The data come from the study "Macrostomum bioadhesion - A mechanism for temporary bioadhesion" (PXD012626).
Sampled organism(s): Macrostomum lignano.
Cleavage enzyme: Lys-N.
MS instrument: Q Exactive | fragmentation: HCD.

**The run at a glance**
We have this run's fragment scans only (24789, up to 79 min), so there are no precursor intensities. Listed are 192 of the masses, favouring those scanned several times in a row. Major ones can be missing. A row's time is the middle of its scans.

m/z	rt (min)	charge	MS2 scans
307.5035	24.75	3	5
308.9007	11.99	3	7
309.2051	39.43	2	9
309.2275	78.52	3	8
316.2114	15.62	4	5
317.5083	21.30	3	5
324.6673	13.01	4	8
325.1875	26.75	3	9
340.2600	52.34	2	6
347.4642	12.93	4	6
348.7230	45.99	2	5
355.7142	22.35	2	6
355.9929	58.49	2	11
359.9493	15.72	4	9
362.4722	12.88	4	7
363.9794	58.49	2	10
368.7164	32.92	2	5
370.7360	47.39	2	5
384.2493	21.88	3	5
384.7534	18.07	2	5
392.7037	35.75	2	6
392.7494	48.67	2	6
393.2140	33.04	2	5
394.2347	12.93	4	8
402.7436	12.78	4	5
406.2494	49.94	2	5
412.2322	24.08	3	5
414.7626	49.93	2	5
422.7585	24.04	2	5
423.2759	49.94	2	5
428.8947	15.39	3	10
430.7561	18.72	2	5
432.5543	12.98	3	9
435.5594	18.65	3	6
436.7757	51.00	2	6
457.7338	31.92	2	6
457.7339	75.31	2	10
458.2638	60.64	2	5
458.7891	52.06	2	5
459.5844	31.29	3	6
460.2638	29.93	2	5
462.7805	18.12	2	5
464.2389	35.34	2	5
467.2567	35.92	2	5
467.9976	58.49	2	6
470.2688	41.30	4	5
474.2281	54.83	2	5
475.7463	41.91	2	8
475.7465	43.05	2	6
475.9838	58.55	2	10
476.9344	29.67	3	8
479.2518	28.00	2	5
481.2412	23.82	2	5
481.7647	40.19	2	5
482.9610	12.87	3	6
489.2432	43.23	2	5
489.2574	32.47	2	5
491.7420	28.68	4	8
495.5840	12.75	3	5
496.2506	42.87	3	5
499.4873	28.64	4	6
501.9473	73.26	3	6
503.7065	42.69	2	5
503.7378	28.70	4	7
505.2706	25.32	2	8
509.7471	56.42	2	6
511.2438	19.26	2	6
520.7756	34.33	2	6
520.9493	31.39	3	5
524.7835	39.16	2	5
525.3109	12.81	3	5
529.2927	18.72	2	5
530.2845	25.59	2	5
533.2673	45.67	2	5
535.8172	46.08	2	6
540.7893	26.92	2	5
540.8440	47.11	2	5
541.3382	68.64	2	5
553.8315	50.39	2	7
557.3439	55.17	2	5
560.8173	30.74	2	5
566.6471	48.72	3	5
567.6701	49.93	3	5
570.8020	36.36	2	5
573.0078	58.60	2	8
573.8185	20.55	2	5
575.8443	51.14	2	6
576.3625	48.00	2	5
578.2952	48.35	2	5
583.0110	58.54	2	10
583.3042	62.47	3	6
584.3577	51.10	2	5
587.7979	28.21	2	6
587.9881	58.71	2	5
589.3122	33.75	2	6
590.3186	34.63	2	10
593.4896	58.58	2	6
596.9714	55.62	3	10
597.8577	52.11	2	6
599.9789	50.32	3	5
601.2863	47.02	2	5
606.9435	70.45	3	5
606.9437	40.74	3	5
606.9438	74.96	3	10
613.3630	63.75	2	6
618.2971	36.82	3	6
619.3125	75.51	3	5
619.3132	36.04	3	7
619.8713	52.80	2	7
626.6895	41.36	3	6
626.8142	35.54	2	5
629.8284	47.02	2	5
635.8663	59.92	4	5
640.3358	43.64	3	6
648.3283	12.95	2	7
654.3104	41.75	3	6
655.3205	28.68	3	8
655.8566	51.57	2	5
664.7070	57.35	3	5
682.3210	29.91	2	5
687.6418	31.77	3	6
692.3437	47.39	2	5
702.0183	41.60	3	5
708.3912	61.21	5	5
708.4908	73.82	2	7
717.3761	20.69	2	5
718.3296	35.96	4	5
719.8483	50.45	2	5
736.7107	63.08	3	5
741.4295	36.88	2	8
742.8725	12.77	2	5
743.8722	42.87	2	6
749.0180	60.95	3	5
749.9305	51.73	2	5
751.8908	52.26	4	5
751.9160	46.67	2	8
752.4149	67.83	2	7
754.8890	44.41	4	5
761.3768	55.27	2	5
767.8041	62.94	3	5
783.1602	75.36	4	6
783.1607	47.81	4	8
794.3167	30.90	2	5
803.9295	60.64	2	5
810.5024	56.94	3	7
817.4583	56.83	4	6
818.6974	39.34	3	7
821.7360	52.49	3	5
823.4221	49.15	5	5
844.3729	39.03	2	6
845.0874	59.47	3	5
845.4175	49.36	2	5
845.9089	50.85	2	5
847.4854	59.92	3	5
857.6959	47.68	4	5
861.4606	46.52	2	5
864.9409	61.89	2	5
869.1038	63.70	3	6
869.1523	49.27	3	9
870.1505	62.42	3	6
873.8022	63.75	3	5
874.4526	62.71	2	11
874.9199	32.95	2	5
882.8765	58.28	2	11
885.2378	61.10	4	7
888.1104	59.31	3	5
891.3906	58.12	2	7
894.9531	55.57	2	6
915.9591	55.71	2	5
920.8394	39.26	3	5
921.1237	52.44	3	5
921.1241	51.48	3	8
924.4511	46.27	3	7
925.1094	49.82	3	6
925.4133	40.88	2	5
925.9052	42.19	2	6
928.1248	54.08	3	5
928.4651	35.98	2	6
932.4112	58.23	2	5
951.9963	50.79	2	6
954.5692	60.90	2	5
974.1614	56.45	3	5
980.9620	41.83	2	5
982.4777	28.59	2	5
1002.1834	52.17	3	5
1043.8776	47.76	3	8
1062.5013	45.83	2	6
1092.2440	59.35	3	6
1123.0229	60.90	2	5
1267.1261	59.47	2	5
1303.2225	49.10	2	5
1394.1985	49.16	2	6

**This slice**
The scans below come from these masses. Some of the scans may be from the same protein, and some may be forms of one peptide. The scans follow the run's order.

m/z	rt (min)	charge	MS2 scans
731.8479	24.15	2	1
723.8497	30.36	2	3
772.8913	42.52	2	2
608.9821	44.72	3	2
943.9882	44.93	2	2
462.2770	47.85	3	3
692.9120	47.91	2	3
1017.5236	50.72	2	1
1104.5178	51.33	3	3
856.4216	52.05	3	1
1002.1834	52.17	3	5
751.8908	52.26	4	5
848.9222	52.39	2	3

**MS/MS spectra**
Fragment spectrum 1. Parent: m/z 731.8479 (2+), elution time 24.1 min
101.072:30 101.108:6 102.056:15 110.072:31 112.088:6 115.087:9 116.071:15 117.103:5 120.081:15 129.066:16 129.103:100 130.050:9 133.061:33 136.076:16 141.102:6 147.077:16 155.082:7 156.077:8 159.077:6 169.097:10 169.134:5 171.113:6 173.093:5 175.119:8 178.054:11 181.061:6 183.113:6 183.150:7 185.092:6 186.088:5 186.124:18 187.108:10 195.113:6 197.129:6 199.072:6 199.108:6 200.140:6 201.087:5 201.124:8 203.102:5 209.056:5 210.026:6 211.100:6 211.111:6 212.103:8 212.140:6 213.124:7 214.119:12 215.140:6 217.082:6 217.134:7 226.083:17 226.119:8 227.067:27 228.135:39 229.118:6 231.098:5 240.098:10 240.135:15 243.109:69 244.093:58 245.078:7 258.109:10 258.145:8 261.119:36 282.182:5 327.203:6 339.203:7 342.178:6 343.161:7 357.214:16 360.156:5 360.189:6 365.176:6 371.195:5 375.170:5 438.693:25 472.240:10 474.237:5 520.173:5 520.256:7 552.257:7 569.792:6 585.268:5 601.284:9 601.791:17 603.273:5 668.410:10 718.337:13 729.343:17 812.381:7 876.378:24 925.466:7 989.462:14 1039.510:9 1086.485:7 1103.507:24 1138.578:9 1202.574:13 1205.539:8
Putative peptide: KEVDEQM[+15.9949]LNVQN
P(correct): 0.99
Other candidates: n/a
Source protein: Tubulin beta chain (A0A1I8FZR8)
Explained peaks: 101.072: imm Q | 101.108: a1 | 102.056: imm E | 133.061: y1 | 240.135: b2-H2O | 243.109: y2-H2O | 244.093: y2-NH3 | 258.145: b2 | 261.119: y2 | 327.203: int LNV | 339.203: b3-H2O | 342.178: y3-H2O | 343.161: y3-NH3 | 357.214: b3 | 360.189: y3 | 365.176: b6^2 | 375.170: int M[+15.9949]LN | 438.693: b7^2 | 472.240: b4 | 474.237: y4 | 520.173: int DEQM[+15.9949] | 552.257: b9^2 | 601.284: b5 | 601.791: b10^2 | 729.343: b6 | 812.381: b7-CH4SO | 876.378: b7 | 925.466: b8-CH4SO | 989.462: b8 | 1039.510: b9-CH4SO | 1086.485: b9-NH3 | 1103.507: b9 | 1138.578: b10-CH4SO | 1202.574: b10 | 1205.539: y10

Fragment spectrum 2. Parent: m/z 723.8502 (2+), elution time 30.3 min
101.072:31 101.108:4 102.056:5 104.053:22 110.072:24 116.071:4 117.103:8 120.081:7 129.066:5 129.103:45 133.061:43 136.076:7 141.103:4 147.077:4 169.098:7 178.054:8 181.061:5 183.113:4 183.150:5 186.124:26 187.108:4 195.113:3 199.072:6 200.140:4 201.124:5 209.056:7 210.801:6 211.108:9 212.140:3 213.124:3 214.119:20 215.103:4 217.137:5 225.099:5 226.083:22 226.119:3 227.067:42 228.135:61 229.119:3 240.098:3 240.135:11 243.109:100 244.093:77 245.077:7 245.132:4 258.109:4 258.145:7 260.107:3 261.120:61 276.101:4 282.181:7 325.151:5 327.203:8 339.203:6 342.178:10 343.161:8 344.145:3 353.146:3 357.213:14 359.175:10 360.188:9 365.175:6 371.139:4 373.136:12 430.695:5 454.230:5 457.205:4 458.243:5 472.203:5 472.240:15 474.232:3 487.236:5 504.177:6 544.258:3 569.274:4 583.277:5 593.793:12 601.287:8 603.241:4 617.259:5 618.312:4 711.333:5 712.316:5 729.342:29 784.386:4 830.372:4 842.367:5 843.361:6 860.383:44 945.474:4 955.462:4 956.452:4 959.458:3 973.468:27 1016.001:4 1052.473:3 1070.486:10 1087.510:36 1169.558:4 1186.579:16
Relative to scan 1, this peptide measures about 16.00 Da lighter. Shared peaks include that scan's b4, b5, b6, b6^2, y1, y2, y3 and y4. Shifted by that mass, divided by the ion's charge: scan 1's b7 to 860.383, b7^2 to 430.695, b8 to 973.468, b9 to 1087.510, b9^2 to 544.258.
Putative peptide: KEVDEQMLNVQN
P(correct): 0.99
Other candidates: n/a
Source protein: Tubulin beta chain (A0A1I8FZR8)
Explained peaks: 101.072: imm Q | 101.108: a1 | 102.056: imm E | 104.053: imm M | 133.061: y1 | 186.124: int NV-CO | 187.108: int VD-CO | 200.140: int LN-CO | 201.124: int EV-CO | 211.108: int EV-H2O | 214.119: int NV | 215.103: int VD | 217.137: int ML-CO | 227.067: int DE-H2O | 228.135: int LN | 229.119: int EV | 240.098: int EQ-H2O | 240.135: b2-H2O | 243.109: y2-H2O | 244.093: y2-NH3 | 245.077: int DE | 245.132: int ML | 258.109: int EQ | 258.145: b2 | 260.107: int QM | 261.120: y2 | 327.203: int LNV | 339.203: b3-H2O | 342.178: y3-H2O | 343.161: y3-NH3 | 344.145: int EVD | 357.213: b3 | 359.175: int MLN | 360.188: y3 | 365.175: b6^2 | 373.136: int DEQ | 430.695: b7^2 | 454.230: b4-H2O | 457.205: y4-NH3 | 458.243: int MLNV | 472.203: int VDEQ | 472.240: b4 | 474.232: y4 | 487.236: b8^2 | 504.177: int DEQM | 544.258: b9^2 | 583.277: b5-H2O | 593.793: b10^2 | 601.287: b5 | 711.333: b6-H2O | 712.316: b6-NH3 | 729.342: b6 | 842.367: b7-H2O | 843.361: b7-NH3 | 860.383: b7 | 945.474: a8 | 955.462: b8-H2O | 973.468: b8 | 1070.486: b9-NH3 | 1087.510: b9 | 1169.558: b10-NH3 | 1186.579: b10

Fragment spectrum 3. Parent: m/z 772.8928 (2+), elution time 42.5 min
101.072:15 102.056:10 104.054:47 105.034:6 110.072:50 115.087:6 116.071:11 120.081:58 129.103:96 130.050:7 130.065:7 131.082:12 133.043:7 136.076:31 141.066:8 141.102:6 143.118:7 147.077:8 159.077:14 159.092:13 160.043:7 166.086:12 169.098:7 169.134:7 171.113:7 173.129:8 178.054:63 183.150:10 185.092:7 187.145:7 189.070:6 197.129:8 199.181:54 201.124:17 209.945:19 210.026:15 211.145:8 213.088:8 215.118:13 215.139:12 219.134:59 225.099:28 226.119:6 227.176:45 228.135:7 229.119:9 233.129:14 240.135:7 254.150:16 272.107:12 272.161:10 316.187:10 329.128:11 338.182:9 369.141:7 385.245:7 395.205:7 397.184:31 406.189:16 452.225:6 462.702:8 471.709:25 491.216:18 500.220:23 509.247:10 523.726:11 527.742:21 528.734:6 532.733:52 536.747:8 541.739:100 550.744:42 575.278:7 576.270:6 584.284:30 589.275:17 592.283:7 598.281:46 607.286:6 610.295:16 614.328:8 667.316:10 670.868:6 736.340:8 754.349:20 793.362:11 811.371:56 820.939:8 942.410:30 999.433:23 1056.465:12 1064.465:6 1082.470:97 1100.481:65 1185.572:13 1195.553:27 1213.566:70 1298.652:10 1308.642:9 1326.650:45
Putative peptide: HSLGGGTGSGMGTLLIS
P(correct): 0.99
Other candidates: n/a
Source protein: Tubulin beta chain (A0A1I8FZR8)
Explained peaks: 104.054: imm M | 110.072: imm H | 131.082: int GT-CO | 141.066: int GT-H2O | 143.118: int LG-CO | 159.077: int GT | 171.113: int LG | 187.145: int TL-CO | 189.070: int GM | 197.129: int TL-H2O | 199.181: int LL-CO | 201.124: y2-H2O | 215.139: int TL | 219.134: y2 | 225.099: b2 | 227.176: int LL | 228.135: int LGG | 254.150: int GTL-H2O | 272.161: int GTL | 338.182: b3 | 385.245: int GTLL | 395.205: b4 | 397.184: b10-H2O^2 | 406.189: b10^2 | 452.225: b5 | 462.702: b11-H2O^2 | 471.709: b11^2 | 491.216: b12-H2O^2 | 500.220: b12^2 | 509.247: b6 | 541.739: b13-H2O^2 | 550.744: b13^2 | 592.283: b7-H2O | 598.281: b14-H2O^2 | 607.286: b14^2 | 610.295: b7 | 667.316: b8 | 736.340: b9-H2O | 754.349: b9 | 793.362: b10-H2O | 811.371: b10 | 942.410: b11 | 999.433: b12 | 1082.470: b13-H2O | 1100.481: b13 | 1185.572: a14 | 1195.553: b14-H2O | 1213.566: b14 | 1298.652: a15 | 1308.642: b15-H2O | 1326.650: b15

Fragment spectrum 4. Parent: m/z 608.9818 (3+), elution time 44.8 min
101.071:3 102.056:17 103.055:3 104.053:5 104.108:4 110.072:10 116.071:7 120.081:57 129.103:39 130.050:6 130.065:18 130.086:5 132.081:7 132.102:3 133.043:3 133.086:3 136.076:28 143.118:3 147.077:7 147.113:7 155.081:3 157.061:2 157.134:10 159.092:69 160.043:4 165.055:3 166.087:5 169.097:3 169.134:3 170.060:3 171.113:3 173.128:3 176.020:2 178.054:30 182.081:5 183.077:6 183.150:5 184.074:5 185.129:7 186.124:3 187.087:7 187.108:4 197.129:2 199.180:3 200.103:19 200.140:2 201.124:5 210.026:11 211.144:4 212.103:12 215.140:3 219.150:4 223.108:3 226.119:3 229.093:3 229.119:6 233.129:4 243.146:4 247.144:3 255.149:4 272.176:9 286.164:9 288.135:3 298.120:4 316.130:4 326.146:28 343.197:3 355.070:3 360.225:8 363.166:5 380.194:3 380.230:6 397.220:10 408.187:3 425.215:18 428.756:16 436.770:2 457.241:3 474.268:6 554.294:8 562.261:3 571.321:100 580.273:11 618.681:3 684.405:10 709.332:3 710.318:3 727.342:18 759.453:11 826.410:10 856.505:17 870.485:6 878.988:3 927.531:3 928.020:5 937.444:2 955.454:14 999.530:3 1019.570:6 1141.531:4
Putative peptide: KNSSYFVEWIPNNVK
P(correct): 0.99
Other candidates: n/a
Source protein: Tubulin beta chain (A0A1I8FZR8)
Explained peaks: 102.056: imm E | 120.081: imm F | 129.103: y1-H2O | 130.086: y1-NH3 | 136.076: imm Y | 147.113: y1 | 159.092: imm W | 183.150: int IP-CO | 200.103: b4-H2O^2 | 201.124: int VE-CO | 211.144: int IP | 212.103: int PN | 219.150: int FV-CO | 226.119: b2-NH3 | 229.093: int NN | 229.119: int VE | 243.146: b2 | 247.144: int FV | 286.164: y5^2 | 288.135: int EW-CO | 298.120: int EW-H2O | 316.130: int EW | 326.146: int PNN | 343.197: y3-NH3 | 360.225: y3 | 425.215: int PNNV | 457.241: y4-NH3 | 474.268: y4 | 554.294: y5-NH3 | 562.261: b5-H2O | 571.321: y5 | 580.273: b5 | 684.405: y6 | 709.332: b6-H2O | 710.318: b6-NH3 | 727.342: b6 | 826.410: b7 | 870.485: y7 | 937.444: b8-H2O | 955.454: b8 | 999.530: y8 | 1141.531: b9

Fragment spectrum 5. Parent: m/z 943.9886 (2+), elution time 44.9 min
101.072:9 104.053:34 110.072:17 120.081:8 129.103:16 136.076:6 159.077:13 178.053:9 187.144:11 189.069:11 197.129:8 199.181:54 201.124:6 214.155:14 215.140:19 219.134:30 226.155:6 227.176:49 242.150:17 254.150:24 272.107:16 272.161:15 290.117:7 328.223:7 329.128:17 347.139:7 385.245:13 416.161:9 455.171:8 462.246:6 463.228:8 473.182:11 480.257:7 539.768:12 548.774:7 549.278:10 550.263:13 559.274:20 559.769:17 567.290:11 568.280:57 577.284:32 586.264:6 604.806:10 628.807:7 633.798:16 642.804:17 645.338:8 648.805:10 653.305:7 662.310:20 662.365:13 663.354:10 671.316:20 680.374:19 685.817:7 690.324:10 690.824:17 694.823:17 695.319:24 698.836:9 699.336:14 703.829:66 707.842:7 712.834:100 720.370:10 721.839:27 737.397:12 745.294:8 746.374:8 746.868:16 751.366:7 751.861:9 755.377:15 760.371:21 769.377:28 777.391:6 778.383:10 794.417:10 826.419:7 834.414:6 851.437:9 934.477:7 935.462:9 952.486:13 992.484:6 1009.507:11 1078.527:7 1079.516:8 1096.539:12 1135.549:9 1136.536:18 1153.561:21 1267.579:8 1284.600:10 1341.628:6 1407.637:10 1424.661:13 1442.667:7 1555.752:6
Against scan 3, this peptide measures about 342.19 Da heavier. Shared peaks include that scan's y2. Moved by the same mass: that scan's b2 to 567.290 (b5 here), b3 to 680.374 (b6 here), b4 to 737.397 (b7 here), b5 to 794.417 (b8 here), b6 to 851.437 (b9 here).
Putative peptide: QLTHSLGGGTGSGMGTLLIS
P(correct): 0.99
Other candidates: n/a
Source protein: Tubulin beta chain (A0A1I8FZR8)
Explained peaks: 101.072: a1 | 104.053: imm M | 110.072: imm H | 159.077: int GT | 187.144: int LT-CO | 189.069: int GM | 197.129: int LT-H2O | 199.181: int LL-CO | 201.124: y2-H2O | 214.155: a2 | 215.140: int LT | 219.134: y2 | 227.176: int LL | 242.150: b2 | 254.150: int GTL-H2O | 272.107: int MGT-H2O | 272.161: int GTL | 290.117: int MGT | 328.223: int TLL | 347.139: int GMGT | 385.245: int GTLL | 462.246: b4-H2O | 463.228: b4-NH3 | 480.257: b4 | 539.768: b12-H2O^2 | 548.774: b12^2 | 549.278: b5-H2O | 550.263: b5-NH3 | 567.290: b5 | 568.280: b13-H2O^2 | 577.284: b13^2 | 633.798: b14-H2O^2 | 642.804: b14^2 | 662.310: b15-H2O^2 | 662.365: b6-H2O | 663.354: b6-NH3 | 671.316: b15^2 | 680.374: b6 | 712.834: b16-H2O^2 | 720.370: b7-NH3 | 721.839: b16^2 | 737.397: b7 | 769.377: b17-H2O^2 | 777.391: b8-NH3 | 778.383: b17^2 | 794.417: b8 | 834.414: b9-NH3 | 851.437: b9 | 934.477: b10-H2O | 952.486: b10 | 992.484: b11-NH3 | 1009.507: b11 | 1078.527: b12-H2O | 1079.516: b12-NH3 | 1096.539: b12 | 1135.549: b13-H2O | 1136.536: b13-NH3 | 1153.561: b13 | 1267.579: b14-NH3 | 1284.600: b14 | 1341.628: b15 | 1424.661: b16-H2O | 1442.667: b16 | 1555.752: b17

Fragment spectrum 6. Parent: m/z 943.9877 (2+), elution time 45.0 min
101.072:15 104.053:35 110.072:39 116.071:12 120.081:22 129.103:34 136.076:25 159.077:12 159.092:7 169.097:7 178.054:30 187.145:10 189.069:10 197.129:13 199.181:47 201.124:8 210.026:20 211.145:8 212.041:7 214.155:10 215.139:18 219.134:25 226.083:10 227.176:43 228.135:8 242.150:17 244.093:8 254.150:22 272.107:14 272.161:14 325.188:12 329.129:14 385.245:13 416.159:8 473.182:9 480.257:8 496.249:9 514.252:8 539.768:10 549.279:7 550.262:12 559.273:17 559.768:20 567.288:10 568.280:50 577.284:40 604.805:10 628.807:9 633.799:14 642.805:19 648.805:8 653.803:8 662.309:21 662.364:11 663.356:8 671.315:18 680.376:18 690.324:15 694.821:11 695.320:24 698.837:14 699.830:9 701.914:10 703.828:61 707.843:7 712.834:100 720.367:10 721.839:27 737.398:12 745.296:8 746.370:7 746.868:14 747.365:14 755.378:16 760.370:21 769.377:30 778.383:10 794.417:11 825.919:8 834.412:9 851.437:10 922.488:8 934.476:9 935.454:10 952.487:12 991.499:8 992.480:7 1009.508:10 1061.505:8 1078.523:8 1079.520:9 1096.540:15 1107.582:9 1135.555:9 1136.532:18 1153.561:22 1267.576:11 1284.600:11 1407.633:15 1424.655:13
The same precursor as scan 5 and at about the same time. Recurring here: scan 5's b13, b13^2, b14, b14^2, b15^2, b16^2, b17^2 and y2.
Putative peptide: QLTHSLGGGTGSGMGTLLIS
P(correct): 0.99
Other candidates: n/a
Source protein: Tubulin beta chain (A0A1I8FZR8)
Explained peaks: 101.072: a1 | 104.053: imm M | 110.072: imm H | 159.077: int GT | 187.145: int LT-CO | 189.069: int GM | 197.129: int LT-H2O | 199.181: int LL-CO | 201.124: y2-H2O | 214.155: a2 | 215.139: int LT | 219.134: y2 | 227.176: int LL | 228.135: int LGG | 242.150: b2 | 254.150: int GTL-H2O | 272.161: int GTL | 325.188: b3-H2O | 385.245: int GTLL | 480.257: b4 | 496.249: b11-H2O^2 | 539.768: b12-H2O^2 | 549.279: b5-H2O | 550.262: b5-NH3 | 567.288: b5 | 568.280: b13-H2O^2 | 577.284: b13^2 | 633.799: b14-H2O^2 | 642.805: b14^2 | 662.309: b15-H2O^2 | 662.364: b6-H2O | 671.315: b15^2 | 680.376: b6 | 712.834: b16-H2O^2 | 720.367: b7-NH3 | 721.839: b16^2 | 737.398: b7 | 769.377: b17-H2O^2 | 778.383: b17^2 | 794.417: b8 | 825.919: b18-H2O^2 | 834.412: b9-NH3 | 851.437: b9 | 934.476: b10-H2O | 952.487: b10 | 991.499: b11-H2O | 992.480: b11-NH3 | 1009.508: b11 | 1078.523: b12-H2O | 1079.520: b12-NH3 | 1096.540: b12 | 1135.555: b13-H2O | 1136.532: b13-NH3 | 1153.561: b13 | 1267.576: b14-NH3 | 1284.600: b14 | 1424.655: b16-H2O

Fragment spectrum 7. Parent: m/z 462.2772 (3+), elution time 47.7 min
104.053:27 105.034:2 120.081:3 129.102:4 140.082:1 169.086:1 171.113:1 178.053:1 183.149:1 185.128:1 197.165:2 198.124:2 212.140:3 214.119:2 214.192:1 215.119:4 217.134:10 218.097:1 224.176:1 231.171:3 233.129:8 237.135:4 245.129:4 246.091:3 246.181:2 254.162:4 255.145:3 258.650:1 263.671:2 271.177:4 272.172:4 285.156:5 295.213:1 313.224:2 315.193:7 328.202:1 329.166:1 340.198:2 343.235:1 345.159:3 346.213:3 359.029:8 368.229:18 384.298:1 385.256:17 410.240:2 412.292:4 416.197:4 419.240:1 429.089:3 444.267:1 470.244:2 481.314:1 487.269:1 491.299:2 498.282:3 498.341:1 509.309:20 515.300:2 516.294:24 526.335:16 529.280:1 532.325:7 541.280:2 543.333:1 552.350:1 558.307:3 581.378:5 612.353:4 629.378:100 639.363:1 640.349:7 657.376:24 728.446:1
Putative peptide: KLAVNMVPFPRL
P(correct): 0.99
Other candidates: n/a
Source protein: Tubulin beta chain (A0A1I8FZR8)
Explained peaks: 104.053: imm M | 120.081: imm F | 171.113: int AV | 185.128: int LA | 214.119: int VN | 214.192: a2 | 217.134: int PF-CO | 218.097: int NM-CO | 224.176: b2-H2O | 245.129: int PF | 246.091: int NM | 254.162: int PR | 263.671: b5^2 | 271.177: y2-NH3 | 285.156: int AVN | 295.213: b3-H2O | 313.224: b3 | 315.193: y5^2 | 345.159: int VNM | 368.229: y3-NH3 | 384.298: a4 | 385.256: y3 | 412.292: b4 | 416.197: int AVNM | 487.269: y8^2 | 498.282: int PFPR | 498.341: a5 | 509.309: b5-NH3 | 515.300: y4-NH3 | 526.335: b5 | 532.325: y4 | 612.353: y5-NH3 | 629.378: y5 | 639.363: b6-H2O | 640.349: b6-NH3 | 657.376: b6 | 728.446: y6

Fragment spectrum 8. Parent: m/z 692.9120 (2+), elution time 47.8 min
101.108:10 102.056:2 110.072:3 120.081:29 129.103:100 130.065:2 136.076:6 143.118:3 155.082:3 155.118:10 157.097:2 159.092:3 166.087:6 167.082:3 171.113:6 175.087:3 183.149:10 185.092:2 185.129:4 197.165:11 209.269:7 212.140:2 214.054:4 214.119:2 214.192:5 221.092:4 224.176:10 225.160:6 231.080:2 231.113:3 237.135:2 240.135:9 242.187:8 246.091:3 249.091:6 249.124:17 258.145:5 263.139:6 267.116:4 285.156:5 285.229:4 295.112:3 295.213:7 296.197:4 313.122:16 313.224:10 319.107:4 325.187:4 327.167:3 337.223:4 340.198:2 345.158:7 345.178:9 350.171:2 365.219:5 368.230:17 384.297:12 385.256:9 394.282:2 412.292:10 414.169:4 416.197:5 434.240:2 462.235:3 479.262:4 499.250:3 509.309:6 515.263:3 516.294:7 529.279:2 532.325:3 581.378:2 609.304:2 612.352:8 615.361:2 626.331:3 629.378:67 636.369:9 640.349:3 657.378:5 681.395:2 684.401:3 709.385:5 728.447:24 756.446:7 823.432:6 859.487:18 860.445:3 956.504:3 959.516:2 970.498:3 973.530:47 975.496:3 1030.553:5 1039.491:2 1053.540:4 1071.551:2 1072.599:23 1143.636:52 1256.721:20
Same neutral mass as scan 7, at another charge and at about the same time. The peaks in common include scan 7's b3, b4, b6, y3, y4, y5 and y6.
Putative peptide: KLAVNMVPFPRL
P(correct): 0.99
Other candidates: n/a
Source protein: Tubulin beta chain (A0A1I8FZR8)
Explained peaks: 101.108: a1 | 120.081: imm F | 143.118: int AV-CO | 171.113: int AV | 185.129: int LA | 214.119: int VN | 214.192: a2 | 224.176: b2-H2O | 225.160: b2-NH3 | 242.187: b2 | 246.091: int NM | 285.156: int AVN | 285.229: a3 | 295.213: b3-H2O | 296.197: b3-NH3 | 313.224: b3 | 345.158: int VNM | 368.230: y3-NH3 | 384.297: a4 | 385.256: y3 | 394.282: b4-H2O | 412.292: b4 | 416.197: int AVNM | 509.309: b5-NH3 | 532.325: y4 | 612.352: y5-NH3 | 629.378: y5 | 640.349: b6-NH3 | 657.378: b6 | 684.401: p-NH3^2 | 728.447: y6 | 756.446: b7 | 859.487: y7 | 956.504: y8-NH3 | 973.530: y8 | 1072.599: y9 | 1143.636: y10 | 1256.721: y11

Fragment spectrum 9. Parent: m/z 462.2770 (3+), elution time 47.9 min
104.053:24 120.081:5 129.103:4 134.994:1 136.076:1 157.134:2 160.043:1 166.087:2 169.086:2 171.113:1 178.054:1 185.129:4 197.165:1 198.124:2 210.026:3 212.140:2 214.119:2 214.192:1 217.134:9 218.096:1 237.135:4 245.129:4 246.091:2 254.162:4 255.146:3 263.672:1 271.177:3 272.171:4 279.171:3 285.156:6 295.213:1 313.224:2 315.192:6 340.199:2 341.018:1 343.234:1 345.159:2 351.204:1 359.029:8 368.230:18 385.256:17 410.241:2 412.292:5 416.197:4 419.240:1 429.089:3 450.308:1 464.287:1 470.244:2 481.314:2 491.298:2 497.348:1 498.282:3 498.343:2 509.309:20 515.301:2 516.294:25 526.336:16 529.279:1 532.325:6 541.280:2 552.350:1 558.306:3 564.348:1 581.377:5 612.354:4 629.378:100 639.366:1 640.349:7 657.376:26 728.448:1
The same neutral mass as scan 8, in a different charge state and at about the same time. The peaks in common include scan 8's b3, b4, b6, y3, y4, y5 and y6.
Putative peptide: KLAVNMVPFPRL
P(correct): 0.99
Other candidates: n/a
Source protein: Tubulin beta chain (A0A1I8FZR8)
Explained peaks: 104.053: imm M | 120.081: imm F | 157.134: int LA-CO | 171.113: int AV | 185.129: int LA | 214.119: int VN | 214.192: a2 | 217.134: int PF-CO | 218.096: int NM-CO | 245.129: int PF | 246.091: int NM | 254.162: int PR | 263.672: b5^2 | 271.177: y2-NH3 | 285.156: int AVN | 295.213: b3-H2O | 313.224: b3 | 315.192: y5^2 | 345.159: int VNM | 368.230: y3-NH3 | 385.256: y3 | 412.292: b4 | 416.197: int AVNM | 498.282: int PFPR | 498.343: a5 | 509.309: b5-NH3 | 515.301: y4-NH3 | 526.336: b5 | 532.325: y4 | 612.354: y5-NH3 | 629.378: y5 | 639.366: b6-H2O | 640.349: b6-NH3 | 657.376: b6 | 728.448: y6

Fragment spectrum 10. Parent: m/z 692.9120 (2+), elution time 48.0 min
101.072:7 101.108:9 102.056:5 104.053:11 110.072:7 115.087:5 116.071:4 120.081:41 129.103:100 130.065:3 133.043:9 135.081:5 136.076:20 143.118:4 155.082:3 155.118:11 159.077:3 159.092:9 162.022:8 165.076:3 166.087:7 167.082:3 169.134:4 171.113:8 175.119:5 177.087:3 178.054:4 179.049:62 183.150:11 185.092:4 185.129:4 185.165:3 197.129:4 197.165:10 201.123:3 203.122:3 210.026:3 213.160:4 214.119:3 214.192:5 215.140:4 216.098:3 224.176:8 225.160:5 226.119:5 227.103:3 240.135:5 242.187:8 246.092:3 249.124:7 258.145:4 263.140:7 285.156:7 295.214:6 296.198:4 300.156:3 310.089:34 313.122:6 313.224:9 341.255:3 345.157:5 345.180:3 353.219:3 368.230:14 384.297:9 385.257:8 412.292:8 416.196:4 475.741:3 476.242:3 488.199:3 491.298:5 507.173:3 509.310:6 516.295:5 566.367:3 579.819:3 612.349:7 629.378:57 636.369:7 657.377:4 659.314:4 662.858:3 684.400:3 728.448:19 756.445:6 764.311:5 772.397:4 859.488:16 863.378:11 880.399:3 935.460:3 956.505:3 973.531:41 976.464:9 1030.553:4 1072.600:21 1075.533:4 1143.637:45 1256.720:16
The same precursor as scan 8 and at about the same time. Shared peaks include that scan's y3, y5, y6, y7, y8, y9, y10 and y11.
Putative peptide: KLAVNMVPFPRL
P(correct): 0.99
Other candidates: n/a
Source protein: Tubulin beta chain (A0A1I8FZR8)
Explained peaks: 101.108: a1 | 104.053: imm M | 120.081: imm F | 143.118: int AV-CO | 169.134: int VP-CO | 171.113: int AV | 185.129: int LA | 197.129: int VP | 214.119: int VN | 214.192: a2 | 224.176: b2-H2O | 225.160: b2-NH3 | 242.187: b2 | 246.092: int NM | 285.156: int AVN | 295.214: b3-H2O | 296.198: b3-NH3 | 313.224: b3 | 345.157: int VNM | 368.230: y3-NH3 | 384.297: a4 | 385.257: y3 | 412.292: b4 | 416.196: int AVNM | 509.310: b5-NH3 | 612.349: y5-NH3 | 629.378: y5 | 657.377: b6 | 684.400: p-NH3^2 | 728.448: y6 | 756.445: b7 | 859.488: y7 | 956.505: y8-NH3 | 973.531: y8 | 1072.600: y9 | 1143.637: y10 | 1256.720: y11

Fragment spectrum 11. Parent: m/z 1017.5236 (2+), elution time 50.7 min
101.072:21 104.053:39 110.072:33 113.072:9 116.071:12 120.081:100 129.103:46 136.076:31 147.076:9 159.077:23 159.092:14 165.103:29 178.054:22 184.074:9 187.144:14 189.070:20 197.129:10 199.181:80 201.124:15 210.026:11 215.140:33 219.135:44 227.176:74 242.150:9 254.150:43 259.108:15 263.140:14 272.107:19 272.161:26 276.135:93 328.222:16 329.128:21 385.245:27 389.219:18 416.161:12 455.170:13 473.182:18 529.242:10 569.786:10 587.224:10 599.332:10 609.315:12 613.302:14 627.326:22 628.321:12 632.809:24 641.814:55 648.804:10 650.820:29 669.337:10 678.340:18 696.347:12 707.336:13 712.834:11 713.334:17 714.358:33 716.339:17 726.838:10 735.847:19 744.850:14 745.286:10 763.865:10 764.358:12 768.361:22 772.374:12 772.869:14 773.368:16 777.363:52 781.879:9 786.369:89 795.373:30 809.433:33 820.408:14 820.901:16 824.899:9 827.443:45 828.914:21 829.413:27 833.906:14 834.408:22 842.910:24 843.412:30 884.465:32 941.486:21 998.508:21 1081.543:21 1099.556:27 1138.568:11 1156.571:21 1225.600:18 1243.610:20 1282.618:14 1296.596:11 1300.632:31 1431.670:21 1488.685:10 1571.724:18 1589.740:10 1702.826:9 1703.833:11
Compared with scan 5, the neutral mass is about 147.07 Da heavier. Recurring here: that scan's y2. Moved by the same mass: scan 5's b2 to 389.219 (b3 here), b4 to 627.326 (b5 here), b5 to 714.358 (b6 here), b6 to 827.443 (b7 here), b7 to 884.465 (b8 here).
Putative peptide: FQLTHSLGGGTGSGMGTLLIS
P(correct): 0.99
Other candidates: n/a
Source protein: Tubulin beta chain (A0A1I8FZR8)
Explained peaks: 101.072: imm Q | 104.053: imm M | 110.072: imm H | 120.081: imm F | 159.077: int GT | 187.144: int LT-CO | 189.070: int GM | 197.129: int LT-H2O | 199.181: int LL-CO | 201.124: y2-H2O | 215.140: int LT | 219.135: y2 | 227.176: int LL | 242.150: int QL | 254.150: int GTL-H2O | 259.108: b2-NH3 | 272.161: int GTL | 276.135: b2 | 328.222: int TLL | 385.245: int GTLL | 389.219: b3 | 569.786: b12-H2O^2 | 599.332: a5 | 609.315: b5-H2O | 613.302: b13-H2O^2 | 627.326: b5 | 641.814: b14-H2O^2 | 650.820: b14^2 | 696.347: b6-H2O | 707.336: b15-H2O^2 | 714.358: b6 | 716.339: b15^2 | 735.847: b16-H2O^2 | 744.850: b16^2 | 786.369: b17-H2O^2 | 795.373: b17^2 | 809.433: b7-H2O | 827.443: b7 | 842.910: b18-H2O^2 | 843.412: b18-H2O^2+i | 884.465: b8 | 941.486: b9 | 998.508: b10 | 1081.543: b11-H2O | 1099.556: b11 | 1138.568: b12-H2O | 1156.571: b12 | 1225.600: b13-H2O | 1243.610: b13 | 1282.618: b14-H2O | 1300.632: b14 | 1431.670: b15 | 1488.685: b16 | 1571.724: b17-H2O | 1589.740: b17 | 1702.826: b18 | 1703.833: b18+i

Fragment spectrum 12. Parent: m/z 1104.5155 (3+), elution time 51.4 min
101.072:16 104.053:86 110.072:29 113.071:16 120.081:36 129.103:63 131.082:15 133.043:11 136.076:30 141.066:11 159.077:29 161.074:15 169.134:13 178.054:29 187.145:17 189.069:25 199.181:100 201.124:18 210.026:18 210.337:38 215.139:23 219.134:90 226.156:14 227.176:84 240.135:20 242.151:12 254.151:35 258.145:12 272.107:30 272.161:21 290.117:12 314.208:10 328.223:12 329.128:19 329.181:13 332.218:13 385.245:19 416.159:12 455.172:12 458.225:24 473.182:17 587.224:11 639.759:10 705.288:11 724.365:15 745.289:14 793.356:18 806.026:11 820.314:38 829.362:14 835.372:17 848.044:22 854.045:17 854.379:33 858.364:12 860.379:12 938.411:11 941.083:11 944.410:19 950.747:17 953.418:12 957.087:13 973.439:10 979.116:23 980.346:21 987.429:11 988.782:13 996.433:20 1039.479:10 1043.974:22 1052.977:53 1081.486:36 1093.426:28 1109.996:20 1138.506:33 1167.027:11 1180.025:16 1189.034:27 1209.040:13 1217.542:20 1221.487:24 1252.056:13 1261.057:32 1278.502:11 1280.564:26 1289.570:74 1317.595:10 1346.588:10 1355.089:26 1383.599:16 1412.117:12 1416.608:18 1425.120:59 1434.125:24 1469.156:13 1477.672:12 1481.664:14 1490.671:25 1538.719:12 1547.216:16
Relative to scan 11, the neutral mass is about 1277.49 Da heavier. The peaks in common include scan 11's y2. Moved by the same mass, divided by the ion's charge: that scan's b14^2 to 1289.570 (b25^2 here), b15^2 to 1355.089 (b26^2 here), b16^2 to 1383.599 (b27^2 here), b17^2 to 1434.125 (b28^2 here).
Putative peptide: KEAESC[+57.0215]DC[+57.0215]LQGFQLTHSLGGGTGSGMGTLLIS
P(correct): 0.99
Other candidates: n/a
Source protein: Tubulin beta chain (A0A1I8FZR8)
Explained peaks: 101.072: imm Q | 104.053: imm M | 110.072: imm H | 120.081: imm F | 131.082: int GT-CO | 133.043: imm C(cam) | 141.066: int GT-H2O | 159.077: int GT | 161.074: int GM-CO | 187.145: int LT-CO | 189.069: int GM | 199.181: int LL-CO | 201.124: y2-H2O | 215.139: int LT | 219.134: y2 | 227.176: int LL | 240.135: b2-H2O | 242.151: int LQ | 254.151: int GTL-H2O | 258.145: b2 | 272.107: int MGT-H2O | 272.161: int GTL | 290.117: int MGT | 314.208: y3-H2O | 328.223: int TLL | 329.181: b3 | 332.218: y3 | 385.245: int GTLL | 458.225: b4 | 639.759: b11^2 | 705.288: b6 | 820.314: b7 | 944.410: b16-NH3^2 | 980.346: b8 | 987.429: b17-H2O^2 | 996.433: b17^2 | 1043.974: b18-H2O^2 | 1052.977: b18^2 | 1081.486: b19^2 | 1093.426: b9 | 1109.996: b20^2 | 1138.506: b21^2 | 1180.025: b22-H2O^2 | 1189.034: b22^2 | 1209.040: b23-NH3^2 | 1217.542: b23^2 | 1221.487: b10 | 1252.056: b24-H2O^2 | 1261.057: b24^2 | 1278.502: b11 | 1280.564: b25-H2O^2 | 1289.570: b25^2 | 1346.588: b26-NH3^2 | 1355.089: b26^2 | 1383.599: b27^2 | 1425.120: b28-H2O^2 | 1434.125: b28^2 | 1481.664: b29-H2O^2 | 1490.671: b29^2 | 1547.216: b30^2

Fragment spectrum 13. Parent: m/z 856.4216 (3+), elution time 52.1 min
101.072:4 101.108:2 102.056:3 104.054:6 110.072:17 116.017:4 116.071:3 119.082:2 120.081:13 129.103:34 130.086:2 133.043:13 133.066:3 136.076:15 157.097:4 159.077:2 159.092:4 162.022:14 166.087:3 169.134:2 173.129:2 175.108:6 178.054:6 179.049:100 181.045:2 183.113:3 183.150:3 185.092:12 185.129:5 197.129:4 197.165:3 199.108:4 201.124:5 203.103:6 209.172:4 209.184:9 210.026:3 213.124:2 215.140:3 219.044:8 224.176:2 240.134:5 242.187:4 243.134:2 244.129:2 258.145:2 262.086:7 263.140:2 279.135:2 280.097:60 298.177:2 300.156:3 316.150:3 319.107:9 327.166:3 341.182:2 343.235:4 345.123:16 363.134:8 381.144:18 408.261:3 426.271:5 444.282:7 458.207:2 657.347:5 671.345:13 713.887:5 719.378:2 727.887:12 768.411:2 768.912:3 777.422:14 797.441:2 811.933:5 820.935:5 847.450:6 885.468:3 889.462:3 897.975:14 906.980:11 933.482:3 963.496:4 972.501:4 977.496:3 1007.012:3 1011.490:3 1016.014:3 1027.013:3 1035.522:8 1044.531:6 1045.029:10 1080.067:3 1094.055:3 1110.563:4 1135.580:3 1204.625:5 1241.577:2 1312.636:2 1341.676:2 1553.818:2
Putative peptide: KLTTPTYGDLNHLVSATMSGVTTC[+57.0215]
P(correct): 0.99
Other candidates: n/a
Source protein: Tubulin beta chain (A0A1I8FZR8)
Explained peaks: 101.108: a1 | 104.054: imm M | 110.072: imm H | 129.103: int GV-CO | 133.043: imm C(cam) | 136.076: imm Y | 157.097: int GV | 159.077: int SA | 173.129: int VT-CO | 175.108: int TT-CO | 179.049: y1 | 183.113: int VT-H2O | 185.092: int TT-H2O | 197.129: int LT-H2O | 199.108: int TP | 201.124: int VT | 203.103: int TT | 215.140: int LT | 224.176: b2-H2O | 240.134: int VSA-H2O | 242.187: b2 | 244.129: int SGV | 258.145: int VSA | 262.086: y2-H2O | 280.097: y2 | 300.156: int TTP | 343.235: b3 | 363.134: y3-H2O | 381.144: y3 | 426.271: b4-H2O | 444.282: b4 | 671.345: b12^2 | 719.378: b13-NH3^2 | 727.887: b13^2 | 768.411: b14-H2O^2 | 768.912: b14-NH3^2 | 777.422: b14^2 | 811.933: b15-H2O^2 | 820.935: b15^2 | 847.450: b16-H2O^2 | 897.975: b17-H2O^2 | 906.980: b17^2 | 963.496: b18-H2O^2 | 972.501: b18^2 | 977.496: b9 | 1007.012: b19-H2O^2 | 1016.014: b19^2 | 1035.522: b20-H2O^2 | 1044.531: b20^2 | 1045.029: b20^2+i | 1094.055: b21^2 | 1135.580: b22-H2O^2 | 1204.625: b11 | 1341.676: b12

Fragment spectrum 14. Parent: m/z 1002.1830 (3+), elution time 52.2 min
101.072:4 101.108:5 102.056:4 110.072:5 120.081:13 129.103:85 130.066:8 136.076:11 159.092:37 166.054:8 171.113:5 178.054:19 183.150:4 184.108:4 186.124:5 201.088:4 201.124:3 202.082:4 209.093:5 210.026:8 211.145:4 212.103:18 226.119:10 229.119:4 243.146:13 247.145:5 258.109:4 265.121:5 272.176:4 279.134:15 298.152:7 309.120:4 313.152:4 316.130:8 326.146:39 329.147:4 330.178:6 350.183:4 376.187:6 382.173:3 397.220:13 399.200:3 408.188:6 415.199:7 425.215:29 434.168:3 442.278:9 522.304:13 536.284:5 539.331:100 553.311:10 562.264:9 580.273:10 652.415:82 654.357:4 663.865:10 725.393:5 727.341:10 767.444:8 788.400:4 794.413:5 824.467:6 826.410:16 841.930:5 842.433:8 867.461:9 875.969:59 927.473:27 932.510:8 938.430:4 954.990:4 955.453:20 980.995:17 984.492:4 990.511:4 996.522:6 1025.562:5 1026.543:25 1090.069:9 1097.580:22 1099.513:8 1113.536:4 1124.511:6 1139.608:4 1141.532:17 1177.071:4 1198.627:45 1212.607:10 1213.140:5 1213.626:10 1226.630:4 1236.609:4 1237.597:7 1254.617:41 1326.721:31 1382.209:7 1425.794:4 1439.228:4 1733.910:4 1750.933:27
Relative to scan 4, the neutral mass is about 1179.60 Da heavier. Shared peaks include scan 4's b2, b5, b6, b7, b8 and b9. Shifted by that mass, divided by the ion's charge: that scan's y1 to 1326.721 (y12 here), y5 to 1750.933 (y16 here), y5^2 to 875.969 (y16^2 here).
Putative peptide: KNSSYFVEWIPNNVKTAVC[+57.0215]DIPPRGL
P(correct): 0.99
Other candidates: n/a
Source protein: Tubulin beta chain (A0A1I8FZR8)
Explained peaks: 101.108: a1 | 102.056: imm E | 120.081: imm F | 136.076: imm Y | 159.092: imm W | 171.113: y2-H2O | 183.150: int IP-CO | 184.108: int PN-CO | 201.124: int VE-CO | 202.082: int NS | 211.145: int IP | 212.103: int PN | 226.119: b2-NH3 | 229.119: int VE | 243.146: b2 | 247.145: int FV | 313.152: b3-NH3 | 316.130: int EW | 326.146: int PNN | 330.178: b3 | 376.187: int FVE | 399.200: b4-H2O | 415.199: int VEW | 425.215: int PNNV | 442.278: y4 | 522.304: y5-NH3 | 539.331: y5 | 553.311: int PNNVK | 562.264: b5-H2O | 580.273: b5 | 652.415: y6 | 654.357: int PNNVKT | 663.865: y12^2 | 727.341: b6 | 767.444: y7 | 826.410: b7 | 867.461: y16-NH3^2 | 875.969: y16^2 | 927.473: y8 | 932.510: y17^2 | 938.430: b8-NH3 | 955.453: b8 | 980.995: b17-H2O^2 | 1026.543: y9 | 1090.069: y19^2 | 1097.580: y10 | 1113.536: a9 | 1124.511: b9-NH3 | 1139.608: y20^2 | 1141.532: b9 | 1177.071: b20^2 | 1198.627: y11 | 1213.140: y21^2 | 1226.630: a10 | 1236.609: b10-H2O | 1237.597: b10-NH3 | 1254.617: b10 | 1326.721: y12 | 1425.794: y13 | 1733.910: y16-NH3 | 1750.933: y16

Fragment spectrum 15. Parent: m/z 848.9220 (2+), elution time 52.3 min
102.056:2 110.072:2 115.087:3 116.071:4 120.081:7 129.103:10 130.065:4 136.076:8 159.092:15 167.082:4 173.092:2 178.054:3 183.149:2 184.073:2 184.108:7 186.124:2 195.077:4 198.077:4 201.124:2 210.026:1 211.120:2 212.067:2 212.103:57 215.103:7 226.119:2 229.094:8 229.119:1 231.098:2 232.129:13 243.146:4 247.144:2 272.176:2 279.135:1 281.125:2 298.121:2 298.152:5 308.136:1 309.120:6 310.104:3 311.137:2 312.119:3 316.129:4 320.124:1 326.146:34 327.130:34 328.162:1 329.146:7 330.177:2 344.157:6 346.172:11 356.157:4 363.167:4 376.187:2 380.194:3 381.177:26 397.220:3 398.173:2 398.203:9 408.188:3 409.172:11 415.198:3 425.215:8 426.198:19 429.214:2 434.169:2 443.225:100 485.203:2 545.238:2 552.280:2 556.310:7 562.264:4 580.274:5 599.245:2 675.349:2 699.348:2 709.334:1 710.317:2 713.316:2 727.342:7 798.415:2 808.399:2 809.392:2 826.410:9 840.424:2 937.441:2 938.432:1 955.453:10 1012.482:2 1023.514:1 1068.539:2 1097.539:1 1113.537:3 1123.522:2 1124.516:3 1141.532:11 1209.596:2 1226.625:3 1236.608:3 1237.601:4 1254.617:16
Compared with scan 4, this peptide measures about 128.09 Da lighter. Recurring here: scan 4's b2, b5, b6, b7, b8 and b9. Shifted by that mass: scan 4's y3 to 232.129 (y2 here), y4 to 346.172 (y3 here), y5 to 443.225 (y4 here), y6 to 556.310 (y5 here).
Putative peptide: KNSSYFVEWIPNNV
P(correct): 0.99
Other candidates: n/a
Source protein: Tubulin beta chain (A0A1I8FZR8)
Explained peaks: 102.056: imm E | 120.081: imm F | 136.076: imm Y | 159.092: imm W | 184.108: int PN-CO | 201.124: int VE-CO | 212.103: int PN | 215.103: y2-NH3 | 226.119: b2-NH3 | 229.094: int NN | 229.119: int VE | 232.129: y2 | 243.146: b2 | 247.144: int FV | 298.121: int EW-H2O | 311.137: int YF | 316.129: int EW | 326.146: int PNN | 328.162: y3-H2O | 329.146: y3-NH3 | 330.177: b3 | 346.172: y3 | 376.187: int FVE | 398.173: int SYF | 415.198: int VEW | 425.215: y4-H2O | 426.198: y4-NH3 | 429.214: int EWI | 443.225: y4 | 485.203: int SSYF | 552.280: a5 | 556.310: y5 | 562.264: b5-H2O | 580.274: b5 | 699.348: a6 | 709.334: b6-H2O | 710.317: b6-NH3 | 727.342: b6 | 798.415: a7 | 808.399: b7-H2O | 826.410: b7 | 937.441: b8-H2O | 938.432: b8-NH3 | 955.453: b8 | 1113.537: a9 | 1123.522: b9-H2O | 1124.516: b9-NH3 | 1141.532: b9 | 1226.625: a10 | 1236.608: b10-H2O | 1237.601: b10-NH3 | 1254.617: b10

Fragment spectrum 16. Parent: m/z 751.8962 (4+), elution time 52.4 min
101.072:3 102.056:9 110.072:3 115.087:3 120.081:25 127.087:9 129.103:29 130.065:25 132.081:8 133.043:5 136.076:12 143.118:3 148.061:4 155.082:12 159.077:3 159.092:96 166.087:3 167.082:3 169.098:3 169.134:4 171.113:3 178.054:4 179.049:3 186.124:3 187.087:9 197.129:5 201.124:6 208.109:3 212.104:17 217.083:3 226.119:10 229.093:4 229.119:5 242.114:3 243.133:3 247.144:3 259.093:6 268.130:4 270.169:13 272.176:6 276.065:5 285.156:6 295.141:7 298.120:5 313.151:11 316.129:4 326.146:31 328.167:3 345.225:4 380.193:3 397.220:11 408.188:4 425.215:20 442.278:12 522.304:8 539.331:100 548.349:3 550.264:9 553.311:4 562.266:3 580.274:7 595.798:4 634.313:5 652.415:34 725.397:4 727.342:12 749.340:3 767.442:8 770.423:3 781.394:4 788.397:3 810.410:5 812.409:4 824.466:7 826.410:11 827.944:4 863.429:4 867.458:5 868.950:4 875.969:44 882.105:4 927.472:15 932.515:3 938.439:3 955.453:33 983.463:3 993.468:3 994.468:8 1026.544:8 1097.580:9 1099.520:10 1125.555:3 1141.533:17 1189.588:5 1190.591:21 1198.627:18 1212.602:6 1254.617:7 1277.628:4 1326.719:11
The same neutral mass as scan 14, at another charge and at about the same time. The peaks in common include that scan's y7, y8, y9, y10, y11, y12, y16^2 and y17^2.
Putative peptide: KNSSYFVEWIPNNVKTAVC[+57.0215]DIPPRGL
P(correct): 0.90
Other candidates: n/a
Source protein: Tubulin beta chain (A0A1I8FZR8)
Explained peaks: 102.056: imm E | 120.081: imm F | 133.043: imm C(cam) | 136.076: imm Y | 159.092: imm W | 171.113: y2-H2O | 201.124: int VE-CO | 212.104: int PN | 226.119: b2-NH3 | 229.093: int NN | 229.119: int VE | 247.144: int FV | 270.169: y5^2 | 276.065: int C[+57.0215]D | 298.120: int EW-H2O | 313.151: b3-NH3 | 316.129: int EW | 326.146: int PNN | 345.225: y3 | 425.215: int PNNV | 442.278: y4 | 522.304: y5-NH3 | 539.331: y5 | 553.311: int PNNVK | 562.266: b5-H2O | 580.274: b5 | 652.415: y6 | 727.342: b6 | 767.442: y7 | 770.423: y14^2 | 826.410: b7 | 867.458: y16-NH3^2 | 875.969: y16^2 | 927.472: y8 | 932.515: y17^2 | 955.453: b8 | 1026.544: y9 | 1097.580: y10 | 1141.533: b9 | 1198.627: y11 | 1254.617: b10 | 1326.719: y12

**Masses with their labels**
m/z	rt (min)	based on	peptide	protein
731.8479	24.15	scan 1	KEVDEQM[+15.9949]LNVQN	Tubulin beta chain (A0A1I8FZR8)
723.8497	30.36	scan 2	KEVDEQMLNVQN	Tubulin beta chain (A0A1I8FZR8)
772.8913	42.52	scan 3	HSLGGGTGSGMGTLLIS	Tubulin beta chain (A0A1I8FZR8)
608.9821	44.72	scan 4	KNSSYFVEWIPNNVK	Tubulin beta chain (A0A1I8FZR8)
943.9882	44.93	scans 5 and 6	QLTHSLGGGTGSGMGTLLIS	Tubulin beta chain (A0A1I8FZR8)
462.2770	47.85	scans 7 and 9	KLAVNMVPFPRL	Tubulin beta chain (A0A1I8FZR8)
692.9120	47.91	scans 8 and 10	KLAVNMVPFPRL	Tubulin beta chain (A0A1I8FZR8)
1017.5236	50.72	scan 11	FQLTHSLGGGTGSGMGTLLIS	Tubulin beta chain (A0A1I8FZR8)
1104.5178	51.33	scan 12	KEAESC[+57.0215]DC[+57.0215]LQGFQLTHSLGGGTGSGMGTLLIS	Tubulin beta chain (A0A1I8FZR8)
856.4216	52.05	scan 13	KLTTPTYGDLNHLVSATMSGVTTC[+57.0215]	Tubulin beta chain (A0A1I8FZR8)
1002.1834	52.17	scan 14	KNSSYFVEWIPNNVKTAVC[+57.0215]DIPPRGL	Tubulin beta chain (A0A1I8FZR8)
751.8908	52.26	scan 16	KNSSYFVEWIPNNVKTAVC[+57.0215]DIPPRGL	Tubulin beta chain (A0A1I8FZR8)
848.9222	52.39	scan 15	KNSSYFVEWIPNNV	Tubulin beta chain (A0A1I8FZR8)

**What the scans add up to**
- Scans 1, 2, 3, 4, 5, 6, 7, 8, 9, 10, 11, 12, 13, 14, 15 and 16: 10 peptides of Tubulin beta chain (A0A1I8FZR8). These scans cover residues 182-213, 276-299, 312-323 and 384-421 of its 503 residues.